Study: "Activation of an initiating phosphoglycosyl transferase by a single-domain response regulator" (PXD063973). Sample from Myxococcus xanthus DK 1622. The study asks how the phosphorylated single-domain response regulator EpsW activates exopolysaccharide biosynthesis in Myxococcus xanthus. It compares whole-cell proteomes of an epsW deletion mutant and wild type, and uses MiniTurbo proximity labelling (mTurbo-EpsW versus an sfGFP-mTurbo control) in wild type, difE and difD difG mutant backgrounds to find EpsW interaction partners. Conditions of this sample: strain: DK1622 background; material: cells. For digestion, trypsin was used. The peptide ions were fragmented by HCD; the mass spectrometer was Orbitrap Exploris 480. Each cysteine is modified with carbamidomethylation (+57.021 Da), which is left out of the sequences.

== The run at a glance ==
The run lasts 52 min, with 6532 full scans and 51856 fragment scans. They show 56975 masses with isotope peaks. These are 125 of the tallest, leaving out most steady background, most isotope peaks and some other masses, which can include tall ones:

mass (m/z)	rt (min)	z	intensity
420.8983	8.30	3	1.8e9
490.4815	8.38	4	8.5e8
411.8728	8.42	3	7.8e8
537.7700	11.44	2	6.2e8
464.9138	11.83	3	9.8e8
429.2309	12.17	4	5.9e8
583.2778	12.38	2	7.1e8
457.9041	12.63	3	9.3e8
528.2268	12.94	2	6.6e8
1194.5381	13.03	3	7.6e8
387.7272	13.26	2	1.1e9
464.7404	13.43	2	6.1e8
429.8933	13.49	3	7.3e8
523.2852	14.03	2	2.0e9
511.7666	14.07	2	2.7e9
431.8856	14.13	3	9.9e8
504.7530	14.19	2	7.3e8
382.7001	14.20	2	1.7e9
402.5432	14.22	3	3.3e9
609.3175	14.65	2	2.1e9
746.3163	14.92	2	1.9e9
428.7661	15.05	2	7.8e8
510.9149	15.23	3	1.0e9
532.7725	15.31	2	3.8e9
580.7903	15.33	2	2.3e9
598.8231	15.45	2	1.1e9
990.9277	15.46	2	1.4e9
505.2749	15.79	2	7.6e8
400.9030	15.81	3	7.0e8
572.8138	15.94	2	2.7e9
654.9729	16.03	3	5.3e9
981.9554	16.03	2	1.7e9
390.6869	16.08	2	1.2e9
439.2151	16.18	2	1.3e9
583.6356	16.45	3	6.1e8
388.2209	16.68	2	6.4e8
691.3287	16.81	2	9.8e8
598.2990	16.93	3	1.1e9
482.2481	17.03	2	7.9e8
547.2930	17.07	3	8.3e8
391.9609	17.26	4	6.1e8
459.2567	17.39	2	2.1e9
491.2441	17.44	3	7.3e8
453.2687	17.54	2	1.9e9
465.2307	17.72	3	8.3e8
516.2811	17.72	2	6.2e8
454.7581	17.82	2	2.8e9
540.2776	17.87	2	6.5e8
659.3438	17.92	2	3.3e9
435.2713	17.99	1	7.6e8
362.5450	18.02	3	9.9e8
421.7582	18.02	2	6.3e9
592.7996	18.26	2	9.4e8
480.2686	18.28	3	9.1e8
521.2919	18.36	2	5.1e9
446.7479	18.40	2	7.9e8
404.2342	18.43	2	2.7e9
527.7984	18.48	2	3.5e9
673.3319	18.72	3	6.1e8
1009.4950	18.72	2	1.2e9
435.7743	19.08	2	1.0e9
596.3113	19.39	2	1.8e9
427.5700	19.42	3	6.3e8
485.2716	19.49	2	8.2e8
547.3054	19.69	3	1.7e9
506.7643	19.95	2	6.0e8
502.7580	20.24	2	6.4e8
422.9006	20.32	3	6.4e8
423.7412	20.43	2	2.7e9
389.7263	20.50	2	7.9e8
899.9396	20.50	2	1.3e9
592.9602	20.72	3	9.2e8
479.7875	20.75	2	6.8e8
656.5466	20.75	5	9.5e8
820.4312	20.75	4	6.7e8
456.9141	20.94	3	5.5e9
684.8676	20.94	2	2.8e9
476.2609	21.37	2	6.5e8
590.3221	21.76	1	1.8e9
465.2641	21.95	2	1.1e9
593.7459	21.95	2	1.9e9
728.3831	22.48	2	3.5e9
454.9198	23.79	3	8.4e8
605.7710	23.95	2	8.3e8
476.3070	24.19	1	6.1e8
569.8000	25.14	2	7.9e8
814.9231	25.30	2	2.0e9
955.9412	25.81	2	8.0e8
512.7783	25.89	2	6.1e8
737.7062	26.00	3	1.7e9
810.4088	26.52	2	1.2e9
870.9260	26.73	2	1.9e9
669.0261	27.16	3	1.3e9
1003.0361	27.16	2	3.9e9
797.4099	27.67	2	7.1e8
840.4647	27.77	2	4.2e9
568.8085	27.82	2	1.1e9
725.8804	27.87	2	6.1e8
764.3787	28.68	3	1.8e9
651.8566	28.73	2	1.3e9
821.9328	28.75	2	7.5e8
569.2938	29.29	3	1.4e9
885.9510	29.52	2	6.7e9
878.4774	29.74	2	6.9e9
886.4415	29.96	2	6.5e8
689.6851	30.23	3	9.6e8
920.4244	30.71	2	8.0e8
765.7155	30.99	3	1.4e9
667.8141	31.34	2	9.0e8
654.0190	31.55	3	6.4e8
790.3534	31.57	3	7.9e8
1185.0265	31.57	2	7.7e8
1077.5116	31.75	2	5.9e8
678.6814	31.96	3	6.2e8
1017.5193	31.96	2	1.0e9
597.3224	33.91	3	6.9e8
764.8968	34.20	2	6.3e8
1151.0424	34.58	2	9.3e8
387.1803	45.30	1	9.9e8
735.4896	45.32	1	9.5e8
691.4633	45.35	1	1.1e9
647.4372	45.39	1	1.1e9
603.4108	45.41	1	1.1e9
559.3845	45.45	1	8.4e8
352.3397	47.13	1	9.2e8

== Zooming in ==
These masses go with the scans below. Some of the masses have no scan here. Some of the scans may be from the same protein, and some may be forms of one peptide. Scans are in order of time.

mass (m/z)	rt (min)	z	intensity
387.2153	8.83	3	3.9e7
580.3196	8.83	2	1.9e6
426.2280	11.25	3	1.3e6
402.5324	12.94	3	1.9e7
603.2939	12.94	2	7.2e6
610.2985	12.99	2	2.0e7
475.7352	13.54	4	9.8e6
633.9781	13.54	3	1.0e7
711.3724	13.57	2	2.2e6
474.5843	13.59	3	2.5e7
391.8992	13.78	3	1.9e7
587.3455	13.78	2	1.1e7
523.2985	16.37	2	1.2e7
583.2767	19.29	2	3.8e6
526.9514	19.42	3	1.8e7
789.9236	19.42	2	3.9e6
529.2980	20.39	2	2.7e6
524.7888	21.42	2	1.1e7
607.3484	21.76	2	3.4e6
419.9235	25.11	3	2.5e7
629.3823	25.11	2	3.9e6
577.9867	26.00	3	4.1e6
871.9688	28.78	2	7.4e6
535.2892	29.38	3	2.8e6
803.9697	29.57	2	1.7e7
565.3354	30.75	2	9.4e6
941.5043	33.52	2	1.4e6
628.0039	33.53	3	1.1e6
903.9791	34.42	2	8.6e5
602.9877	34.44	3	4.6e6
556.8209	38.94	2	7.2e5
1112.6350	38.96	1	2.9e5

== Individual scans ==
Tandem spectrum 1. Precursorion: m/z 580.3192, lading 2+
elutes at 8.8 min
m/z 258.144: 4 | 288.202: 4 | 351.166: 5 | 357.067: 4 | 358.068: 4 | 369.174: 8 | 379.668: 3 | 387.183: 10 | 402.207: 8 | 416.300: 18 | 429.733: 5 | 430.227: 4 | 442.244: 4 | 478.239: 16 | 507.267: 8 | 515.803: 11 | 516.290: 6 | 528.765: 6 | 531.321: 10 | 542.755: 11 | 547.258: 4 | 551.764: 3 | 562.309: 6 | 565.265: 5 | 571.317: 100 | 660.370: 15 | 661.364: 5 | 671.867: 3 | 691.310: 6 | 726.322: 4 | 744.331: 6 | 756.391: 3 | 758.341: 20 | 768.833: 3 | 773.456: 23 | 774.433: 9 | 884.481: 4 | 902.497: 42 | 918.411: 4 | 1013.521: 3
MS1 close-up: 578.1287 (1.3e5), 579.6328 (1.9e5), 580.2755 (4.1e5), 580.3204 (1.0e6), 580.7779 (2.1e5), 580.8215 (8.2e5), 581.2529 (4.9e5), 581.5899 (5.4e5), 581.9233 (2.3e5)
Proposed peptides:
  EKELEDLRK (confidence 99%)
Assigned peaks: 416.300 y3 | 531.321 y4 | 660.370 y5 | 773.456 y6 | 902.497 y7 | 515.803 y8++ | 258.144 b2 | 387.183 b3 | 744.331 b6 | 1013.521 b8 | 507.267 b8++ | 884.481 y7-H2O | 369.174 b3-H2O | 726.322 b6-H2O | 571.317 precursor-H2O++

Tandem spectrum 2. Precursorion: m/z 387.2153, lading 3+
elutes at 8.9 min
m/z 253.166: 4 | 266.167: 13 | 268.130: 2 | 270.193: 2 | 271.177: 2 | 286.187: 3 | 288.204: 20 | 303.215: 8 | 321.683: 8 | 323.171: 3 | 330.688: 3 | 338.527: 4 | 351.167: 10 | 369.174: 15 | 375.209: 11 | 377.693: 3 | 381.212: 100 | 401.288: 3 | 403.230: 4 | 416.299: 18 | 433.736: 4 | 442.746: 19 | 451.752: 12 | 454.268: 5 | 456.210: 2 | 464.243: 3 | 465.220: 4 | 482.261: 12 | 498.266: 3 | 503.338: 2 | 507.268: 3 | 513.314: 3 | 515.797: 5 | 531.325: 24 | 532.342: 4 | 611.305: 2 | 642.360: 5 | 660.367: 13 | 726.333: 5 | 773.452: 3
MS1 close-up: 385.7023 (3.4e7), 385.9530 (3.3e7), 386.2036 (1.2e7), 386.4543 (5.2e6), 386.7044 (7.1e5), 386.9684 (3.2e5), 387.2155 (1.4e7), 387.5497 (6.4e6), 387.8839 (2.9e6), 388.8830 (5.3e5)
The same neutral mass as scan 1, at another charge and at about the same time. Shared peaks include scan 1's b8++, y3, y4, y5, y6 and y8++.
Proposed peptides:
  EKELEDLRK (confidence 99%)
Assigned peaks: 303.215 y2 | 416.299 y3 | 531.325 y4 | 266.167 y4++ | 660.367 y5 | 330.688 y5++ | 773.452 y6 | 451.752 y7++ | 515.797 y8++ | 507.268 b8++ | 286.187 y2-NH3 | 513.314 y4-H2O | 642.360 y5-H2O | 321.683 y5-H2O++ | 442.746 y7-H2O++ | 369.174 b3-H2O | 482.261 b4-H2O | 611.305 b5-H2O | 726.333 b6-H2O | 498.266 b8-H2O++ | 381.212 precursor-H2O+++ | 270.193 internal-LR

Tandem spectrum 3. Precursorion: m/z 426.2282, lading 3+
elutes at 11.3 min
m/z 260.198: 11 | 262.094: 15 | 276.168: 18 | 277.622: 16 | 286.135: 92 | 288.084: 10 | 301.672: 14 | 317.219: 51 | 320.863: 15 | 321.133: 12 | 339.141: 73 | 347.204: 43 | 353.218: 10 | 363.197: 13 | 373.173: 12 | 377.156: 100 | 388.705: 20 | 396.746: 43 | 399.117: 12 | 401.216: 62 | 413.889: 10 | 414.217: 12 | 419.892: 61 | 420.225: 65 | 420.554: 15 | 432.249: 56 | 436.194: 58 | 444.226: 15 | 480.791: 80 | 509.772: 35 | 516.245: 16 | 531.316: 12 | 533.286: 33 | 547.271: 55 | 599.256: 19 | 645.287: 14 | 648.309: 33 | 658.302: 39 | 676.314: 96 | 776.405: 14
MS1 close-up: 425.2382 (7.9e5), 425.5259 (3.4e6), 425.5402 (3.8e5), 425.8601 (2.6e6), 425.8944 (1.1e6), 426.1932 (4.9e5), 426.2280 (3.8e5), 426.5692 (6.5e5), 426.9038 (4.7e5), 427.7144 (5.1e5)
Proposed peptides:
  EKLEKDWATR selected as M+1 (confidence 99%)
Assigned peaks: 276.168 y2 | 347.204 y3 | 533.286 y4 | 648.309 y5 | 776.405 y6 | 388.705 y6++ | 509.772 y8++ | 444.226 y7-H2O++ | 353.218 b3-H2O | 363.197 b6-H2O++ | 419.892 precursor-H2O+++ | 420.225 precursor-NH3+++ | 373.173 internal-EKD

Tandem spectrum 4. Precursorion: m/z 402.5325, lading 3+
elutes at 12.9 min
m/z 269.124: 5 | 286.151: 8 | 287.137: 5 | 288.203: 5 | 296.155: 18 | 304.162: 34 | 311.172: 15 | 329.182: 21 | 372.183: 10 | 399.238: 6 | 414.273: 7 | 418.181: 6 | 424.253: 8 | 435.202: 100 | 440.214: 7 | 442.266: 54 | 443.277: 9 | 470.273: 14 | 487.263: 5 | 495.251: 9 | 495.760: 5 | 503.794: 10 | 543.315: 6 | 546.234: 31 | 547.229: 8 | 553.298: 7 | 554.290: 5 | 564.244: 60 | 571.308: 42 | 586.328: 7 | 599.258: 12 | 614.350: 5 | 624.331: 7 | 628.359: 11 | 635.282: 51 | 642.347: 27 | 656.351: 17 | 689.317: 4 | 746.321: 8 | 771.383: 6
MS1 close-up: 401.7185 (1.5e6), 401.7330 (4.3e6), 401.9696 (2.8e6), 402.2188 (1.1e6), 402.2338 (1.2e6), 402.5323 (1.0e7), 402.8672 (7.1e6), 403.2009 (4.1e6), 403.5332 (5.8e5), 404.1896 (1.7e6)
Proposed peptides:
  KAELEAEMER (confidence 99%)
Assigned peaks: 304.162 y2 | 435.202 y3 | 564.244 y4 | 635.282 y5 | 329.182 b3 | 442.266 b4 | 571.308 b5 | 642.347 b6 | 771.383 b7 | 286.151 y2-H2O | 287.137 y2-NH3 | 546.234 y4-H2O | 746.321 y6-H2O | 311.172 b3-H2O | 424.253 b4-H2O | 553.298 b5-H2O | 624.331 b6-H2O | 414.273 a4 | 543.315 a5 | 614.350 a6

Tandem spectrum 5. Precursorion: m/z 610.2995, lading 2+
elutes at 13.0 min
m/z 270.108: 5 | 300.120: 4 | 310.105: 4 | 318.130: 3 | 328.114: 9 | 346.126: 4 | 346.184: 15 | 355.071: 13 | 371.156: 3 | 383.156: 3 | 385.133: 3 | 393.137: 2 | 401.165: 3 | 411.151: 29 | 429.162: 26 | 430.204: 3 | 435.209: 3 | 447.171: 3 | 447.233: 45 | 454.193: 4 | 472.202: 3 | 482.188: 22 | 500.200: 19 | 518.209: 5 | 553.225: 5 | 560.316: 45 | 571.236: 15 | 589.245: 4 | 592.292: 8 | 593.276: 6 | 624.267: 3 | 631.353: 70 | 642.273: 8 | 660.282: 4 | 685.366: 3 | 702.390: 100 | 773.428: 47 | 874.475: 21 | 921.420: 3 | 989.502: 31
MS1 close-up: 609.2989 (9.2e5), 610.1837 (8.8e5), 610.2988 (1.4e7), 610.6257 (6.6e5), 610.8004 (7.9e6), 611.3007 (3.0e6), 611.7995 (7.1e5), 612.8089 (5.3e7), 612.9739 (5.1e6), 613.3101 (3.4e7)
Proposed peptides:
  ETDTAAAITGNR (confidence 99%)
Assigned peaks: 346.184 y3 | 447.233 y4 | 560.316 y5 | 631.353 y6 | 702.390 y7 | 773.428 y8 | 874.475 y9 | 989.502 y10 | 346.126 b3 | 447.171 b4 | 518.209 b5 | 589.245 b6 | 660.282 b7 | 430.204 y4-NH3 | 685.366 y7-NH3 | 328.114 b3-H2O | 429.162 b4-H2O | 500.200 b5-H2O | 571.236 b6-H2O | 642.273 b7-H2O | 318.130 a3

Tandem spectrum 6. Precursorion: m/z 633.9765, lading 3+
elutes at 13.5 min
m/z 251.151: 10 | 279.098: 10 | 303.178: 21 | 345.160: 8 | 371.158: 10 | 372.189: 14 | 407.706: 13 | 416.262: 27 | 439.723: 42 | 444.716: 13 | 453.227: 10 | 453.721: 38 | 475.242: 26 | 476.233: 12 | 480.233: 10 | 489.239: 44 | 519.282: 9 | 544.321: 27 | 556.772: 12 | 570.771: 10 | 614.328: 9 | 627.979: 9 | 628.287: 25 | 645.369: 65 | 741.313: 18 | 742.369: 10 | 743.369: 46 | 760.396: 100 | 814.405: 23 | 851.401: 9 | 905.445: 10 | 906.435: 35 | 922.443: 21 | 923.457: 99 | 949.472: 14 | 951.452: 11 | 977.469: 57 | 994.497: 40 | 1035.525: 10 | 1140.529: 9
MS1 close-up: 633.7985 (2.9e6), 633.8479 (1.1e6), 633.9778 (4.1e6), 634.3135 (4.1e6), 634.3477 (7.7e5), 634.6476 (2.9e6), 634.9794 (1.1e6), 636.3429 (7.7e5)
Proposed peptides:
  KRAEEEYAYDTQLQR (confidence 99%)
Assigned peaks: 303.178 y2 | 416.262 y3 | 544.321 y4 | 645.369 y5 | 760.396 y6 | 923.457 y7 | 994.497 y8 | 614.328 b5 | 743.369 b6 | 372.189 b6++ | 906.435 b7 | 453.721 b7++ | 977.469 b8 | 489.239 b8++ | 1140.529 b9 | 570.771 b9++ | 628.287 b10++ | 905.445 y7-H2O | 453.227 y7-H2O++ | 444.716 b7-H2O++ | 480.233 b8-H2O++ | 949.472 a8 | 627.979 precursor-H2O+++ | 279.098 internal-YD

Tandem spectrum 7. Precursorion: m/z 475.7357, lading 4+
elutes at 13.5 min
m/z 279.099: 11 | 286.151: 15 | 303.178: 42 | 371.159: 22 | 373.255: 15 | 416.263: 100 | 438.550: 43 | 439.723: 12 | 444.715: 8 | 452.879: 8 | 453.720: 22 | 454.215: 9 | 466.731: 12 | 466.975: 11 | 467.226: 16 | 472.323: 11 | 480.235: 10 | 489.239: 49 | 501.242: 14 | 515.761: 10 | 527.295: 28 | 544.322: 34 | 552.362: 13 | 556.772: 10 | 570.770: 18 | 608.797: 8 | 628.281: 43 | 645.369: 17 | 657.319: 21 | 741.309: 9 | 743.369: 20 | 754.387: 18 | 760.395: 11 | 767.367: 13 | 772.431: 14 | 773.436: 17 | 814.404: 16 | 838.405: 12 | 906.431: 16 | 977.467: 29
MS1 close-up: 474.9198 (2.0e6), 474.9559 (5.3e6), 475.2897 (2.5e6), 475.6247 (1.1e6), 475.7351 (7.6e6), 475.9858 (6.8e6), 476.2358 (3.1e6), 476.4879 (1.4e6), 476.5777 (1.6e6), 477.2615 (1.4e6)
The same neutral mass as scan 6, in a different charge state and at about the same time. The peaks in common include scan 6's b8++, b9++, b10++, y2, y3, y4, y5 and y6.
Proposed peptides:
  KRAEEEYAYDTQLQR (confidence 99%)
Assigned peaks: 303.178 y2 | 416.263 y3 | 544.322 y4 | 645.369 y5 | 760.395 y6 | 743.369 b6 | 906.431 b7 | 453.720 b7++ | 977.467 b8 | 489.239 b8++ | 570.770 b9++ | 628.281 b10++ | 452.879 b11+++ | 286.151 y2-NH3 | 527.295 y4-NH3 | 444.715 b7-H2O++ | 480.235 b8-H2O++ | 279.099 internal-YD
Looks chimeric with: KRPAVVGDQVVVR, 3+, precursor 474.95. Ions: 373.255 y3 | 472.323 y4 | 552.362 b5 | 772.431 y7

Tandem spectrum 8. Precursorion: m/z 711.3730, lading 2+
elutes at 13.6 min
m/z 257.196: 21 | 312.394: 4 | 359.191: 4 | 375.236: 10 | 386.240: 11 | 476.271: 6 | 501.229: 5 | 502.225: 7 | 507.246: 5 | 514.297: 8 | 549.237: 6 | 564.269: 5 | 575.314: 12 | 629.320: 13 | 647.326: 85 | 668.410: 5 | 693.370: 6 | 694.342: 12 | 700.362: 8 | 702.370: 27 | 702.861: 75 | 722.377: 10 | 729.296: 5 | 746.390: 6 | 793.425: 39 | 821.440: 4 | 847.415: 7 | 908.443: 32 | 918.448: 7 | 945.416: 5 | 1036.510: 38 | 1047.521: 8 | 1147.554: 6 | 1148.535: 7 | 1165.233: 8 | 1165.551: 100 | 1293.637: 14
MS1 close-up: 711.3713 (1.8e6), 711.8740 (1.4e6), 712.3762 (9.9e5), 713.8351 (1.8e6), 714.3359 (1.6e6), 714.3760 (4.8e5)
Proposed peptides:
  KKEQDAFAESLR (confidence 99%)
Assigned peaks: 375.236 y3 | 575.314 y5 | 722.377 y6 | 793.425 y7 | 908.443 y8 | 1036.510 y9 | 1165.551 y10 | 1293.637 y11 | 647.326 y11++ | 257.196 b2 | 386.240 b3 | 514.297 b4 | 629.320 b5 | 700.362 b6 | 847.415 b7 | 1047.521 b9 | 1147.554 y10-H2O | 1148.535 y10-NH3 | 702.370 precursor-H2O++ | 702.861 precursor-NH3++ | 501.229 internal-KEQD

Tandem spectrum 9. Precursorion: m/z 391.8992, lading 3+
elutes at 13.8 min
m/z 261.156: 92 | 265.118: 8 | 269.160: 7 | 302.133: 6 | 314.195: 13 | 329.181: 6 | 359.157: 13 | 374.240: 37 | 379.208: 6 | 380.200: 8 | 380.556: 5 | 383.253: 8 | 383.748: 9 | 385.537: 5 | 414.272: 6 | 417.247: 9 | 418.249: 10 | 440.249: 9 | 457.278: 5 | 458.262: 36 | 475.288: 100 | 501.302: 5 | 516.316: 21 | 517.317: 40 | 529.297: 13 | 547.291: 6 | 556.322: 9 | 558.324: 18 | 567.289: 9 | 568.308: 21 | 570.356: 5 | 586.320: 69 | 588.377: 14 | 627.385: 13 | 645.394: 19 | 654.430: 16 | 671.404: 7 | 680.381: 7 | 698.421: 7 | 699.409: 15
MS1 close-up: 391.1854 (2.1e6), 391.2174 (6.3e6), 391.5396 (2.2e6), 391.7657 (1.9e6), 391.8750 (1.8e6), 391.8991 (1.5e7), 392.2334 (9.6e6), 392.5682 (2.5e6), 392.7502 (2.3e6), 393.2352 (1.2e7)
Proposed peptides:
  KVTEAGLTINK (confidence 99%)
Assigned peaks: 261.156 y2 | 374.240 y3 | 475.288 y4 | 588.377 y5 | 645.394 y6 | 458.262 b4 | 529.297 b5 | 586.320 b6 | 699.409 b7 | 457.278 y4-H2O | 570.356 y5-H2O | 627.385 y6-H2O | 314.195 y6-H2O++ | 698.421 y7-H2O | 440.249 b4-H2O | 568.308 b6-H2O | 501.302 a5 | 558.324 a6 | 302.133 internal-TEA | 329.181 internal-TIN | 359.157 internal-TEAG

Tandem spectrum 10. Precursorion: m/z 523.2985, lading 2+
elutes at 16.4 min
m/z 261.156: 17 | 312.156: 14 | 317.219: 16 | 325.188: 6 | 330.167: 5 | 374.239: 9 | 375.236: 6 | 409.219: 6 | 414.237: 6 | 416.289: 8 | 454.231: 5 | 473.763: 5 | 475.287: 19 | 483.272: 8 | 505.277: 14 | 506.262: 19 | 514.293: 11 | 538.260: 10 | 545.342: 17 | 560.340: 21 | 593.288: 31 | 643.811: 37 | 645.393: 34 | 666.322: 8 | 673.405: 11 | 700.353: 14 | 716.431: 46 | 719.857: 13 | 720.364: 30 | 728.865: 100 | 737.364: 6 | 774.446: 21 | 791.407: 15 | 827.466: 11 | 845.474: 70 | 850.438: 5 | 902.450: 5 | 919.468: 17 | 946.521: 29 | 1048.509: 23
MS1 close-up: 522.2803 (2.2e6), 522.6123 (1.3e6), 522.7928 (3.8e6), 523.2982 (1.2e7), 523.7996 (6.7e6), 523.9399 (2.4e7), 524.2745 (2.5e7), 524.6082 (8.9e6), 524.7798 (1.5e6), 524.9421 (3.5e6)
Compared with scan 9, this peptide measures about 128.09 Da lighter. Shared peaks include scan 9's y2, y3, y4 and y6. Shifted by that mass: that scan's b4 to 330.167 (b3 here).
Proposed peptides:
  VTEAGLTINK (confidence 99%)
Assigned peaks: 261.156 y2 | 374.239 y3 | 475.287 y4 | 645.393 y6 | 716.431 y7 | 845.474 y8 | 946.521 y9 | 473.763 y9++ | 330.167 b3 | 827.466 y8-H2O | 414.237 y8-H2O++ | 312.156 b3-H2O | 514.293 precursor-H2O++
Looks chimeric with: LGITHEQACGSVGLK, 3+, precursor 523.94. Ions: 317.219 y3 | 416.289 y4 | 560.340 y6 | 791.407 y8 | 850.438 b8 | 919.468 y9 | 1048.509 y10

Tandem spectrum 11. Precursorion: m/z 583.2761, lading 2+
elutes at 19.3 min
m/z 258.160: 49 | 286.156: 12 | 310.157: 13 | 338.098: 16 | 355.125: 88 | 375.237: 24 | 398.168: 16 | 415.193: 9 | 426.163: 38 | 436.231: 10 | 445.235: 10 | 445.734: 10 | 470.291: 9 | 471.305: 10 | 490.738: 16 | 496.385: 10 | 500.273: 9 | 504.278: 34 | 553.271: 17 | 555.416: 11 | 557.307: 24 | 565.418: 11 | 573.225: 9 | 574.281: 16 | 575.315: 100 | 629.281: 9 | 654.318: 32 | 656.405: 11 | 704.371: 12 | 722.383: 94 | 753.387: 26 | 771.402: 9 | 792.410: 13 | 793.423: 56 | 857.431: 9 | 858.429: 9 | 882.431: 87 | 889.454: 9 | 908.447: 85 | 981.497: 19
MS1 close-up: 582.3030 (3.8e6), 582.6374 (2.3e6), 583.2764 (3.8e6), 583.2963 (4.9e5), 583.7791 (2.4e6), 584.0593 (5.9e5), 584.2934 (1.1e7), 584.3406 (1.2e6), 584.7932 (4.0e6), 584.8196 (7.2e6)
Against scan 8, the neutral mass is about 256.19 Da lighter. Recurring here: scan 8's y3, y5, y6, y7 and y8.
Proposed peptides:
  EQDAFAESLR (confidence 99%)
Assigned peaks: 375.237 y3 | 504.278 y4 | 575.315 y5 | 722.383 y6 | 793.423 y7 | 908.447 y8 | 557.307 y5-H2O | 704.371 y6-H2O | 355.125 b3-H2O | 426.163 b4-H2O | 573.225 b5-H2O

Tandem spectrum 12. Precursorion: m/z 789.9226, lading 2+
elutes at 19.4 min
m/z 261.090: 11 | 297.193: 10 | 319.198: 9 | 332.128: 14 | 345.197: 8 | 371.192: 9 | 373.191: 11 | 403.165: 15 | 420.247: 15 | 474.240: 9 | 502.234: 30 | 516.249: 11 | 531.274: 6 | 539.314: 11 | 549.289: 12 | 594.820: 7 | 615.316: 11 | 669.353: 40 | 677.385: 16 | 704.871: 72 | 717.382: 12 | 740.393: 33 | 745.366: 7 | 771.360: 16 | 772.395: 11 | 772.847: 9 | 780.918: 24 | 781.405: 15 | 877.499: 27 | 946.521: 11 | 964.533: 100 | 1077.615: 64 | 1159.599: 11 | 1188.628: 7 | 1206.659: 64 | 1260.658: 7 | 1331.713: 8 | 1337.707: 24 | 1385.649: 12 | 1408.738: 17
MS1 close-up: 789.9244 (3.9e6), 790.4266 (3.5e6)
Proposed peptides:
  VAAMEISSLKETATK (confidence 99%)
Assigned peaks: 319.198 y3 | 420.247 y4 | 549.289 y5 | 677.385 y6 | 877.499 y8 | 964.533 y9 | 1077.615 y10 | 539.314 y10++ | 1206.659 y11 | 1337.707 y12 | 669.353 y12++ | 1408.738 y13 | 704.871 y13++ | 740.393 y14++ | 373.191 b4 | 502.234 b5 | 615.316 b6 | 1159.599 b11 | 1260.658 b12 | 531.274 y5-H2O | 946.521 y9-H2O | 345.197 a4 | 474.240 a5 | 780.918 precursor-H2O++ | 781.405 precursor-NH3++ | 261.090 internal-ME | 332.128 internal-AME | 403.165 internal-AAME

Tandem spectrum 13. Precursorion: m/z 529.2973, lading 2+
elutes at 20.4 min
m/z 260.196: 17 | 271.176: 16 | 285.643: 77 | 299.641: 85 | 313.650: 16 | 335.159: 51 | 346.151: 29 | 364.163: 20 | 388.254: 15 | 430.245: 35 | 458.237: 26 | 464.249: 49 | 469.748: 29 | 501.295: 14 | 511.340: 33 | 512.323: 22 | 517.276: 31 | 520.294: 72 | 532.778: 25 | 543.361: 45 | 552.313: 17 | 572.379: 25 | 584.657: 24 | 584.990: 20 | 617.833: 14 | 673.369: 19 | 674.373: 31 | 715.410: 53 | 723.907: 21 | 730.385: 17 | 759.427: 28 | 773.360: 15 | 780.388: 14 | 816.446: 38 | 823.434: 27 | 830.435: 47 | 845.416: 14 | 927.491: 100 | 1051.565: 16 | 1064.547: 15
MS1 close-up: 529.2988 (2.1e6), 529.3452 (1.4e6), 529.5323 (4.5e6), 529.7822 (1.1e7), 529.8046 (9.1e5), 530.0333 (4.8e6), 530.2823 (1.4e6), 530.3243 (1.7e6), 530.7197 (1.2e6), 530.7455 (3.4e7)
Proposed peptides:
  QLDEAIQLK (confidence 75%)
Assigned peaks: 260.196 y2 | 388.254 y3 | 572.379 y5 | 816.446 y7 | 780.388 b7-H2O | 520.294 precursor-H2O++
Looks chimeric with: HPEPHAVLGIHPDGDGVVIR, 4+, precursor 529.53. Ions: 364.163 b3 | 543.361 y5 | 715.410 y7 | 830.435 y8 | 927.491 y9 | 1051.565 b10 | 1064.547 y10

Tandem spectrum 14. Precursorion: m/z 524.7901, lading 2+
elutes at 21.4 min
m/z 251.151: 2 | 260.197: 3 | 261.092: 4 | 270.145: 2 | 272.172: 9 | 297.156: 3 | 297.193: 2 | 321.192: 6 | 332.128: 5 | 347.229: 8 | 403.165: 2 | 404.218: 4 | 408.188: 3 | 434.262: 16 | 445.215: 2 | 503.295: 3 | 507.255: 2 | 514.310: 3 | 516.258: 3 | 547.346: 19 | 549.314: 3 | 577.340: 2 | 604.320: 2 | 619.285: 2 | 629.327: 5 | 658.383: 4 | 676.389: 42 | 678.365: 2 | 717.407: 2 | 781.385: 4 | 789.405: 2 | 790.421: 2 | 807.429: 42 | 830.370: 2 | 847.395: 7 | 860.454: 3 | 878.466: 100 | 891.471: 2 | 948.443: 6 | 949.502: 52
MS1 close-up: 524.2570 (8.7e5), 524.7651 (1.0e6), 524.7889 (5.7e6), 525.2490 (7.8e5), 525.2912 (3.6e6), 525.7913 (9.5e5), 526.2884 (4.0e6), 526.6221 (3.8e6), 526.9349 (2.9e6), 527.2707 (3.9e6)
Relative to scan 12, this peptide measures about 530.26 Da lighter. Shifted by that mass: scan 12's y8 to 347.229 (y3 here), y9 to 434.262 (y4 here), y10 to 547.346 (y5 here), y11 to 676.389 (y6 here), y12 to 807.429 (y7 here).
Proposed peptides:
  VAAMEISSLK (confidence 99%)
Assigned peaks: 260.197 y2 | 347.229 y3 | 434.262 y4 | 547.346 y5 | 676.389 y6 | 807.429 y7 | 404.218 y7++ | 878.466 y8 | 949.502 y9 | 658.383 y6-H2O | 860.454 y8-H2O | 261.092 internal-ME | 332.128 internal-AME | 403.165 internal-AAME | 445.215 internal-AMEI

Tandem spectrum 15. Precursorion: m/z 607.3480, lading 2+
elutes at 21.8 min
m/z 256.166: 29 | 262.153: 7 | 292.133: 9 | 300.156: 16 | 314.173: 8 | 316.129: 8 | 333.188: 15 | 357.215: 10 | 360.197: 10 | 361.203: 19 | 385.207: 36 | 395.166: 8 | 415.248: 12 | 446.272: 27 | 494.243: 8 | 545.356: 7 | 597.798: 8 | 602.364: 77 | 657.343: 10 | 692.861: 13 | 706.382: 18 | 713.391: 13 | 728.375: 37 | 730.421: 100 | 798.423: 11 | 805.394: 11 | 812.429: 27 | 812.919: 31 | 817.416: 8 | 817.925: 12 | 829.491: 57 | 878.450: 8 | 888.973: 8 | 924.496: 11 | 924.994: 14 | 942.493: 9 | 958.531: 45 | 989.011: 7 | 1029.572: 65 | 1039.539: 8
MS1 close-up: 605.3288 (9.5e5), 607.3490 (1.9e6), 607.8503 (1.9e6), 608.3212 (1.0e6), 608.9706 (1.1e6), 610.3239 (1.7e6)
Proposed peptides:
  ALAEVQGVIASR (confidence 99%)
Assigned peaks: 262.153 y2 | 333.188 y3 | 446.272 y4 | 602.364 y6 | 730.421 y7 | 829.491 y8 | 415.248 y8++ | 958.531 y9 | 1029.572 y10 | 256.166 b3 | 385.207 b4 | 713.391 y7-NH3 | 357.215 a4 | 300.156 internal-AEV | 314.173 internal-LAE

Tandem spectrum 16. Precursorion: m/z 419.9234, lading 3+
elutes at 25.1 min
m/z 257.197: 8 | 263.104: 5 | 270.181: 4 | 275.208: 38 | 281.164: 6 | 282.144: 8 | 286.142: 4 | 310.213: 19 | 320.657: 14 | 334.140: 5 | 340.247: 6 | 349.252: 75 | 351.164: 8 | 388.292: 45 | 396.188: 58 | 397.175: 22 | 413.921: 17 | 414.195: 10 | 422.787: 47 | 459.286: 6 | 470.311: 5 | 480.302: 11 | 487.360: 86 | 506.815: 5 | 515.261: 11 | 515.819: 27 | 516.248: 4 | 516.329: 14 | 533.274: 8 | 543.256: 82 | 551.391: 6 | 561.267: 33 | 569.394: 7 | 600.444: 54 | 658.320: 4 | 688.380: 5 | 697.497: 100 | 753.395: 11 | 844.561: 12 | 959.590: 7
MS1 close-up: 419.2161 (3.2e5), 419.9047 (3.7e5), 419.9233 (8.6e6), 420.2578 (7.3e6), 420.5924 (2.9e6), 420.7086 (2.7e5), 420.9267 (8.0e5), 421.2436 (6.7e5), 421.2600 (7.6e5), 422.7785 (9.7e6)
Proposed peptides:
  QVADFPLVLKK (confidence 99%)
Assigned peaks: 275.208 y2 | 388.292 y3 | 487.360 y4 | 600.444 y5 | 697.497 y6 | 349.252 y6++ | 844.561 y7 | 422.787 y7++ | 959.590 y8 | 480.302 y8++ | 515.819 y9++ | 414.195 b4 | 561.267 b5 | 658.320 b6 | 257.197 y2-H2O | 506.815 y9-H2O++ | 281.164 b3-H2O | 282.144 b3-NH3 | 396.188 b4-H2O | 397.175 b4-NH3 | 543.256 b5-H2O | 753.395 b7-H2O | 533.274 a5 | 413.921 precursor-H2O+++ | 263.104 internal-DF | 286.142 internal-VAD | 310.213 internal-PLV | 334.140 internal-ADF | 551.391 internal-PLVLK

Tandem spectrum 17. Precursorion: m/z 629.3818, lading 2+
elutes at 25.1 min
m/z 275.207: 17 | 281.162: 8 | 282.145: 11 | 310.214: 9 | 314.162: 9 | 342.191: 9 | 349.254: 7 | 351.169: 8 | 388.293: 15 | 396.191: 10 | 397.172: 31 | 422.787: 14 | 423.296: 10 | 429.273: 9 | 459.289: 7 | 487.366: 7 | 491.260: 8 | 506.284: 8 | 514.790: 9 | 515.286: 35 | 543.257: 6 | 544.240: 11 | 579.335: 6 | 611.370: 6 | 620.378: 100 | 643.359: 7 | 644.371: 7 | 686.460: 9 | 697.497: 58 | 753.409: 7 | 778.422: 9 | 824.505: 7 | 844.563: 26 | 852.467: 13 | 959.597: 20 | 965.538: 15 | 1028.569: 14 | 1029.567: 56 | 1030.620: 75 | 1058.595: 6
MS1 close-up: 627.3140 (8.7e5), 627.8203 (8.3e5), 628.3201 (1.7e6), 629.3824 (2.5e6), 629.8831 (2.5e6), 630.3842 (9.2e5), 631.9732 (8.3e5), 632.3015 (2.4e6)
The same neutral mass as scan 16, at another charge and at about the same time. The peaks in common include scan 16's y2, y3, y4, y6, y6++, y7, y7++ and y8.
Proposed peptides:
  QVADFPLVLKK (confidence 99%)
Assigned peaks: 275.207 y2 | 388.293 y3 | 487.366 y4 | 697.497 y6 | 349.254 y6++ | 844.563 y7 | 422.787 y7++ | 959.597 y8 | 1030.620 y9 | 281.162 b3-H2O | 282.145 b3-NH3 | 396.191 b4-H2O | 397.172 b4-NH3 | 543.257 b5-H2O | 544.240 b5-NH3 | 852.467 b8-H2O | 965.538 b9-H2O | 620.378 precursor-H2O++ | 310.214 internal-PLV | 423.296 internal-PLVL

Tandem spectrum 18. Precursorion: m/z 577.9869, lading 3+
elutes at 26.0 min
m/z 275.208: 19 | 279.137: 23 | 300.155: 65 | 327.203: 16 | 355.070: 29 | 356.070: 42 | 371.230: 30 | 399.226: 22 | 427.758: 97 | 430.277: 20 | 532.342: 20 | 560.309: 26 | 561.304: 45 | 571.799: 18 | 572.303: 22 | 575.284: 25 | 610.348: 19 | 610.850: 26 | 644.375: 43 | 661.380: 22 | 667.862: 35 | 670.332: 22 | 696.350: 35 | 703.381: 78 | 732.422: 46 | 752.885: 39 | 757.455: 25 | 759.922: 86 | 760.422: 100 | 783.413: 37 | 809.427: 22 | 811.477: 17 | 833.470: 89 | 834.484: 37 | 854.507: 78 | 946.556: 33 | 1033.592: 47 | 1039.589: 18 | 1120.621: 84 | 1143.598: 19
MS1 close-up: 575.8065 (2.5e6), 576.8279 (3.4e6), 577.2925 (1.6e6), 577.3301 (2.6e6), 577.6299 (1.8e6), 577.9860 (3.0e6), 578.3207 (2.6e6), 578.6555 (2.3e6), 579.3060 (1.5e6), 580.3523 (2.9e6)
Proposed peptides:
  NVLADVSSLTAESAVKK (confidence 99%)
Assigned peaks: 275.208 y2 | 532.342 y5 | 732.422 y7 | 833.470 y8 | 946.556 y9 | 1033.592 y10 | 1120.621 y11 | 610.348 y12++ | 667.862 y13++ | 703.381 y14++ | 759.922 y15++ | 327.203 b3 | 300.155 internal-LAD | 399.226 internal-VLAD | 610.850 y12++ isotope | 760.422 y15++ isotope

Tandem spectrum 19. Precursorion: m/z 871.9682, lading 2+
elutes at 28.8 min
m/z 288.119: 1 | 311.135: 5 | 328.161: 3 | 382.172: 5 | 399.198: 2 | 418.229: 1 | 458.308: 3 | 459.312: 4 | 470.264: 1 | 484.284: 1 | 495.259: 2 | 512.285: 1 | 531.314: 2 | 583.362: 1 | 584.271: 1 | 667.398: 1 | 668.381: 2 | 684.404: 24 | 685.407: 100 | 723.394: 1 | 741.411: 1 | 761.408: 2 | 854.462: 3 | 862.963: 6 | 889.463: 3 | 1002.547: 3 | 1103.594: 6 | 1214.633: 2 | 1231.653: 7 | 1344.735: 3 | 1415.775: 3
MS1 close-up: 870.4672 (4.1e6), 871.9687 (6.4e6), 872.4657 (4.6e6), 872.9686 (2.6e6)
Proposed peptides:
  QAQALQTLQTELAEAK (confidence 99%)
Assigned peaks: 418.229 y4 | 531.314 y5 | 761.408 y7 | 889.463 y8 | 1002.547 y9 | 1103.594 y10 | 1231.653 y11 | 1344.735 y12 | 1415.775 y13 | 328.161 b3 | 399.198 b4 | 512.285 b5 | 1214.633 y11-NH3 | 311.135 b3-NH3 | 382.172 b4-NH3 | 495.259 b5-NH3 | 862.963 precursor-H2O++

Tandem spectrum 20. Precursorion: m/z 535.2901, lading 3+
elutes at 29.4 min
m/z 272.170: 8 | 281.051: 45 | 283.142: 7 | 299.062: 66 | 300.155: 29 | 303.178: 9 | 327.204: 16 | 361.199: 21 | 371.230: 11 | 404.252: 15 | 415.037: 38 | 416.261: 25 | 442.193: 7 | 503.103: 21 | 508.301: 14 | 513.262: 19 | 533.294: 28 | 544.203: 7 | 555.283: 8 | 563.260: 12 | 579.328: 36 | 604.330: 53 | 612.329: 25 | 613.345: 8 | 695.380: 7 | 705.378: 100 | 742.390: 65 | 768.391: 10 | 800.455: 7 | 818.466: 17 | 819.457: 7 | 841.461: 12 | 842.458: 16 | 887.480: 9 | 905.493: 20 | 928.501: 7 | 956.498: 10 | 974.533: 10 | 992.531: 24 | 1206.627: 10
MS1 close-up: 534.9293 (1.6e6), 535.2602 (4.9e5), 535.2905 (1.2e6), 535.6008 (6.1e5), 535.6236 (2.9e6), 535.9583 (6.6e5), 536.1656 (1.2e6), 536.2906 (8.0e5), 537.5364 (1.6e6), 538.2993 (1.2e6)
Against scan 18, the neutral mass is about 128.09 Da lighter. Shared peaks include that scan's b3. Shifted by that mass: scan 18's y5 to 404.252 (y4 here), y7 to 604.330 (y6 here), y8 to 705.378 (y7 here), y9 to 818.466 (y8 here), y10 to 905.493 (y9 here).
Proposed peptides:
  NVLADVSSLTAESAVK (confidence 99%)
Assigned peaks: 404.252 y4 | 533.294 y5 | 604.330 y6 | 705.378 y7 | 818.466 y8 | 905.493 y9 | 992.531 y10 | 1206.627 y12 | 327.204 b3 | 513.262 b5 | 612.329 b6 | 800.455 y8-H2O | 887.480 y9-H2O | 974.533 y10-H2O | 768.391 b8-H2O | 300.155 internal-LAD

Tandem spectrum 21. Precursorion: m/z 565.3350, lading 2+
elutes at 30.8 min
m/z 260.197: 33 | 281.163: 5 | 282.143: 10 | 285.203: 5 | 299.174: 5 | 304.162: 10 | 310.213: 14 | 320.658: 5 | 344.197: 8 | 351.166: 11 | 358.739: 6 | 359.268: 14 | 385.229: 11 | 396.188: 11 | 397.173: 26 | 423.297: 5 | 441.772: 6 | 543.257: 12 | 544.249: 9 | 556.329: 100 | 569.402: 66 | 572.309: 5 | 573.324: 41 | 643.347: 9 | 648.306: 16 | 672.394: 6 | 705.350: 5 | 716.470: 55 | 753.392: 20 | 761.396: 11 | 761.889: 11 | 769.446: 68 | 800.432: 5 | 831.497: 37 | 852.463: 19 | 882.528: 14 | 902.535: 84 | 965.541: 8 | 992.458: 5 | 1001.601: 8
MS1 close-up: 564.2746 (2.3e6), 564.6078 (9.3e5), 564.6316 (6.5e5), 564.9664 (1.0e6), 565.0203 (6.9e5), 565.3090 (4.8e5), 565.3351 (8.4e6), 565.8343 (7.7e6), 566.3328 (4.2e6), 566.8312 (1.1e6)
Relative to scan 16, the neutral mass is about 128.09 Da lighter. Moved by the same mass, divided by the ion's charge: scan 16's y3 to 260.197 (y2 here), y4 to 359.268 (y3 here), y6 to 569.402 (y5 here), y6++ to 285.203 (y5++ here), y7 to 716.470 (y6 here).
Proposed peptides:
  QVADFPLVLK (confidence 99%)
Assigned peaks: 260.197 y2 | 359.268 y3 | 569.402 y5 | 285.203 y5++ | 716.470 y6 | 358.739 y6++ | 831.497 y7 | 902.535 y8 | 1001.601 y9 | 299.174 b3 | 281.163 b3-H2O | 282.143 b3-NH3 | 396.188 b4-H2O | 397.173 b4-NH3 | 543.257 b5-H2O | 753.392 b7-H2O | 852.463 b8-H2O | 965.541 b9-H2O | 556.329 precursor-H2O++ | 310.213 internal-PLV | 423.297 internal-PLVL

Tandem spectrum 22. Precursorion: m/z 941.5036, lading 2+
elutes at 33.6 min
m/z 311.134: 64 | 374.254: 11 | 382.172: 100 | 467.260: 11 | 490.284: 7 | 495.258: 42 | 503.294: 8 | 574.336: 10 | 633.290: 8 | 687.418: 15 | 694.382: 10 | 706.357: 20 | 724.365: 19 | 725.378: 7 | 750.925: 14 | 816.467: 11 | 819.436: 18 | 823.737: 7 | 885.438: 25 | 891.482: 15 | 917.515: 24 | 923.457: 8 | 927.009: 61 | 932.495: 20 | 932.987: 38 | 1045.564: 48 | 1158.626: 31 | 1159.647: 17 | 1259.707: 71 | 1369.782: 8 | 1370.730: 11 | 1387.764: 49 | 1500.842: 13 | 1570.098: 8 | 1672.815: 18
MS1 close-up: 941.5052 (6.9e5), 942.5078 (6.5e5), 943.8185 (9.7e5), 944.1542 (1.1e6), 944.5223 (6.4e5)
Proposed peptides:
  (-17.03)-QAQALQTLQTELAEAKR (confidence 99%)
Assigned peaks: 374.254 y3 | 503.294 y4 | 574.336 y5 | 687.418 y6 | 816.467 y7 | 917.515 y8 | 1045.564 y9 | 1158.626 y10 | 1259.707 y11 | 1387.764 y12 | 694.382 y12++ | 1500.842 y13 | 750.925 y13++ | 311.134 b3 | 382.172 b4 | 495.258 b5 | 724.365 b7 | 1370.730 y12-NH3 | 706.357 b7-H2O | 819.436 b8-H2O | 467.260 a5 | 932.495 precursor-H2O++ | 932.987 precursor-NH3++

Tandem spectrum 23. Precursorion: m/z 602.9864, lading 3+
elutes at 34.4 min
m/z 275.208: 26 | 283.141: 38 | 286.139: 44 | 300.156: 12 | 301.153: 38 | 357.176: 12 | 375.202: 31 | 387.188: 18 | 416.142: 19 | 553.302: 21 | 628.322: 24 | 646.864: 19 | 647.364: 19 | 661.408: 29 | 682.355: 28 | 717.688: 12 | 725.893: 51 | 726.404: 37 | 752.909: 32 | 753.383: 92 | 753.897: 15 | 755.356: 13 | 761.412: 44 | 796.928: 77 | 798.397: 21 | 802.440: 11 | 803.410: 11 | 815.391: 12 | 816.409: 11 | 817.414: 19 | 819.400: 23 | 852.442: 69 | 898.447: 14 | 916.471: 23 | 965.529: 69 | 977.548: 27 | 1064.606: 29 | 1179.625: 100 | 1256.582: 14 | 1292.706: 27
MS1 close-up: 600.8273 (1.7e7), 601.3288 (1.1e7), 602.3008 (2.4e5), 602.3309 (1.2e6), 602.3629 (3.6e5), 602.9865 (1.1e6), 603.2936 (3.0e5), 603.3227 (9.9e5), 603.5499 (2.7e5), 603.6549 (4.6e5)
Proposed peptides:
  DVAASAIDVLVAEYDKK (confidence 99%)
Assigned peaks: 275.208 y2 | 553.302 y4 | 753.383 y6 | 852.442 y7 | 965.529 y8 | 1064.606 y9 | 1179.625 y10 | 1292.706 y11 | 646.864 y11++ | 725.893 y13++ | 761.412 y14++ | 796.928 y15++ | 286.139 b3 | 357.176 b4 | 628.322 b7 | 300.156 internal-AID | 387.188 internal-SAID | 647.364 y11++ isotope

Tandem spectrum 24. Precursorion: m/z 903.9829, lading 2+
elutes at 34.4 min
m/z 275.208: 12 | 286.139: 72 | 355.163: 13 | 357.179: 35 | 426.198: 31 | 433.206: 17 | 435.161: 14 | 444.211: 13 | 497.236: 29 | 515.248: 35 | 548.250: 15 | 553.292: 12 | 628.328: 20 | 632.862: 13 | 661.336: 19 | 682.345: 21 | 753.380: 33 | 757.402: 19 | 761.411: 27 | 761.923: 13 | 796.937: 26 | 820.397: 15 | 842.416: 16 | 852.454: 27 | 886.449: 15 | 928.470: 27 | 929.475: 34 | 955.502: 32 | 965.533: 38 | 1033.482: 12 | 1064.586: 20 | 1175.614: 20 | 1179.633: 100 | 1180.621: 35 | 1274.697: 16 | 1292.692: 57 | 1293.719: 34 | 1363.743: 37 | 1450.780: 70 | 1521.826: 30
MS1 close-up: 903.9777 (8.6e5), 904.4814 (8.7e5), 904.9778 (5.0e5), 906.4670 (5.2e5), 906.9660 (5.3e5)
The same neutral mass as scan 23, in a different charge state and at about the same time. Recurring here: scan 23's y6, y7, y8, y9, y10, y11, y14++ and y15++.
Proposed peptides:
  DVAASAIDVLVAEYDKK (confidence 90%)
Assigned peaks: 275.208 y2 | 553.292 y4 | 682.345 y5 | 753.380 y6 | 852.454 y7 | 965.533 y8 | 1064.586 y9 | 1179.633 y10 | 1292.692 y11 | 1363.743 y12 | 1450.780 y13 | 1521.826 y14 | 761.411 y14++ | 796.937 y15++ | 286.139 b3 | 357.179 b4 | 444.211 b5 | 515.248 b6 | 628.328 b7 | 842.416 b9 | 955.502 b10 | 1274.697 y11-H2O | 426.198 b5-H2O | 497.236 b6-H2O

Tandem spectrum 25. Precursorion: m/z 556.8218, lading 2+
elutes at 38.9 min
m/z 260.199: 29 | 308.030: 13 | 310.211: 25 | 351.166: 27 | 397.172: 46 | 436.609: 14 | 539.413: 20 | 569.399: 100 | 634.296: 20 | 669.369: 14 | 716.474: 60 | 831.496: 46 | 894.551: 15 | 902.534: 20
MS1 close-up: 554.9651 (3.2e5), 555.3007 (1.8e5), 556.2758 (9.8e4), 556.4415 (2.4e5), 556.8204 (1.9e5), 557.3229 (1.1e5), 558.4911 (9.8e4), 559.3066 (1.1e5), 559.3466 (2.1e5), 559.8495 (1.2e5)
Relative to scan 21, this peptide measures about 17.03 Da lighter. Shared peaks include scan 21's y2, y5, y6, y7 and y8.
Proposed peptides:
  (-17.03)-QVADFPLVLK (confidence 99%)
Assigned peaks: 260.199 y2 | 569.399 y5 | 716.474 y6 | 831.496 y7 | 902.534 y8 | 397.172 b4 | 310.211 internal-PLV

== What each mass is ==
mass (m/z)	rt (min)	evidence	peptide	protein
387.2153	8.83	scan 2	EKELEDLRK	Kinetoplast-associated protein (Q1DA05)
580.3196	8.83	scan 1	EKELEDLRK	Kinetoplast-associated protein (Q1DA05)
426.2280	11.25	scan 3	EKLEKDWATR selected as M+1	Kinetoplast-associated protein (Q1DA05)
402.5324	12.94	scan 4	KAELEAEMER	Kinetoplast-associated protein (Q1DA05)
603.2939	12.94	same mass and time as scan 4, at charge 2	KAELEAEMER	Kinetoplast-associated protein (Q1DA05)
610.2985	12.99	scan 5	ETDTAAAITGNR	Kinetoplast-associated protein (Q1DA05)
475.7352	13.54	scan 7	KRAEEEYAYDTQLQR	Kinetoplast-associated protein (Q1DA05)
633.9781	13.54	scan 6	KRAEEEYAYDTQLQR	Kinetoplast-associated protein (Q1DA05)
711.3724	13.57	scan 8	KKEQDAFAESLR	Kinetoplast-associated protein (Q1DA05)
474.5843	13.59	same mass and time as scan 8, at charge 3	KKEQDAFAESLR	Kinetoplast-associated protein (Q1DA05)
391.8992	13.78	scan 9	KVTEAGLTINK	Kinetoplast-associated protein (Q1DA05)
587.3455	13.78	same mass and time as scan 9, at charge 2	KVTEAGLTINK	Kinetoplast-associated protein (Q1DA05)
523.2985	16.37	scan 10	VTEAGLTINK	Kinetoplast-associated protein (Q1DA05)
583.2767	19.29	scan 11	EQDAFAESLR	Kinetoplast-associated protein (Q1DA05)
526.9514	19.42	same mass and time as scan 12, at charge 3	VAAMEISSLKETATK	Kinetoplast-associated protein (Q1DA05)
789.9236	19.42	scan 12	VAAMEISSLKETATK	Kinetoplast-associated protein (Q1DA05)
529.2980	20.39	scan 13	QLDEAIQLK (uncertain)	Kinetoplast-associated protein (Q1DA05), if the peptide is right
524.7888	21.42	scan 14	VAAMEISSLK	Kinetoplast-associated protein (Q1DA05)
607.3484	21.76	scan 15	ALAEVQGVIASR	Kinetoplast-associated protein (Q1DA05)
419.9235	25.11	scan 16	QVADFPLVLKK	Kinetoplast-associated protein (Q1DA05)
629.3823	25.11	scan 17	QVADFPLVLKK	Kinetoplast-associated protein (Q1DA05)
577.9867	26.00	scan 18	NVLADVSSLTAESAVKK	Kinetoplast-associated protein (Q1DA05)
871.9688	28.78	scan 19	QAQALQTLQTELAEAK	Kinetoplast-associated protein (Q1DA05)
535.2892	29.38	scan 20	NVLADVSSLTAESAVK	Kinetoplast-associated protein (Q1DA05)
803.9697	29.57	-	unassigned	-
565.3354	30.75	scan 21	QVADFPLVLK	Kinetoplast-associated protein (Q1DA05)
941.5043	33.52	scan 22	(-17.03)-QAQALQTLQTELAEAKR	Kinetoplast-associated protein (Q1DA05)
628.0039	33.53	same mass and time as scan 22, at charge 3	(-17.03)-QAQALQTLQTELAEAKR	Kinetoplast-associated protein (Q1DA05)
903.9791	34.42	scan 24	DVAASAIDVLVAEYDKK	Kinetoplast-associated protein (Q1DA05)
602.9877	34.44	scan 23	DVAASAIDVLVAEYDKK	Kinetoplast-associated protein (Q1DA05)
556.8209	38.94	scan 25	(-17.03)-QVADFPLVLK	Kinetoplast-associated protein (Q1DA05)
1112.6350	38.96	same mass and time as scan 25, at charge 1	(-17.03)-QVADFPLVLK	Kinetoplast-associated protein (Q1DA05)

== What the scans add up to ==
- Scans 1, 2, 3, 4, 5, 6, 7, 8, 9, 10, 11, 12, 14, 15, 16, 17, 18, 19, 20, 21, 22, 23, 24 and 25: 19 peptides of Kinetoplast-associated protein (MXAN_2297, Q1DA05). These scans cover residues 52-78, 115-141, 169-195, 206-215, 223-254, 276-307 and 325-336 of its 342 residues. Scan 13 may belong here too.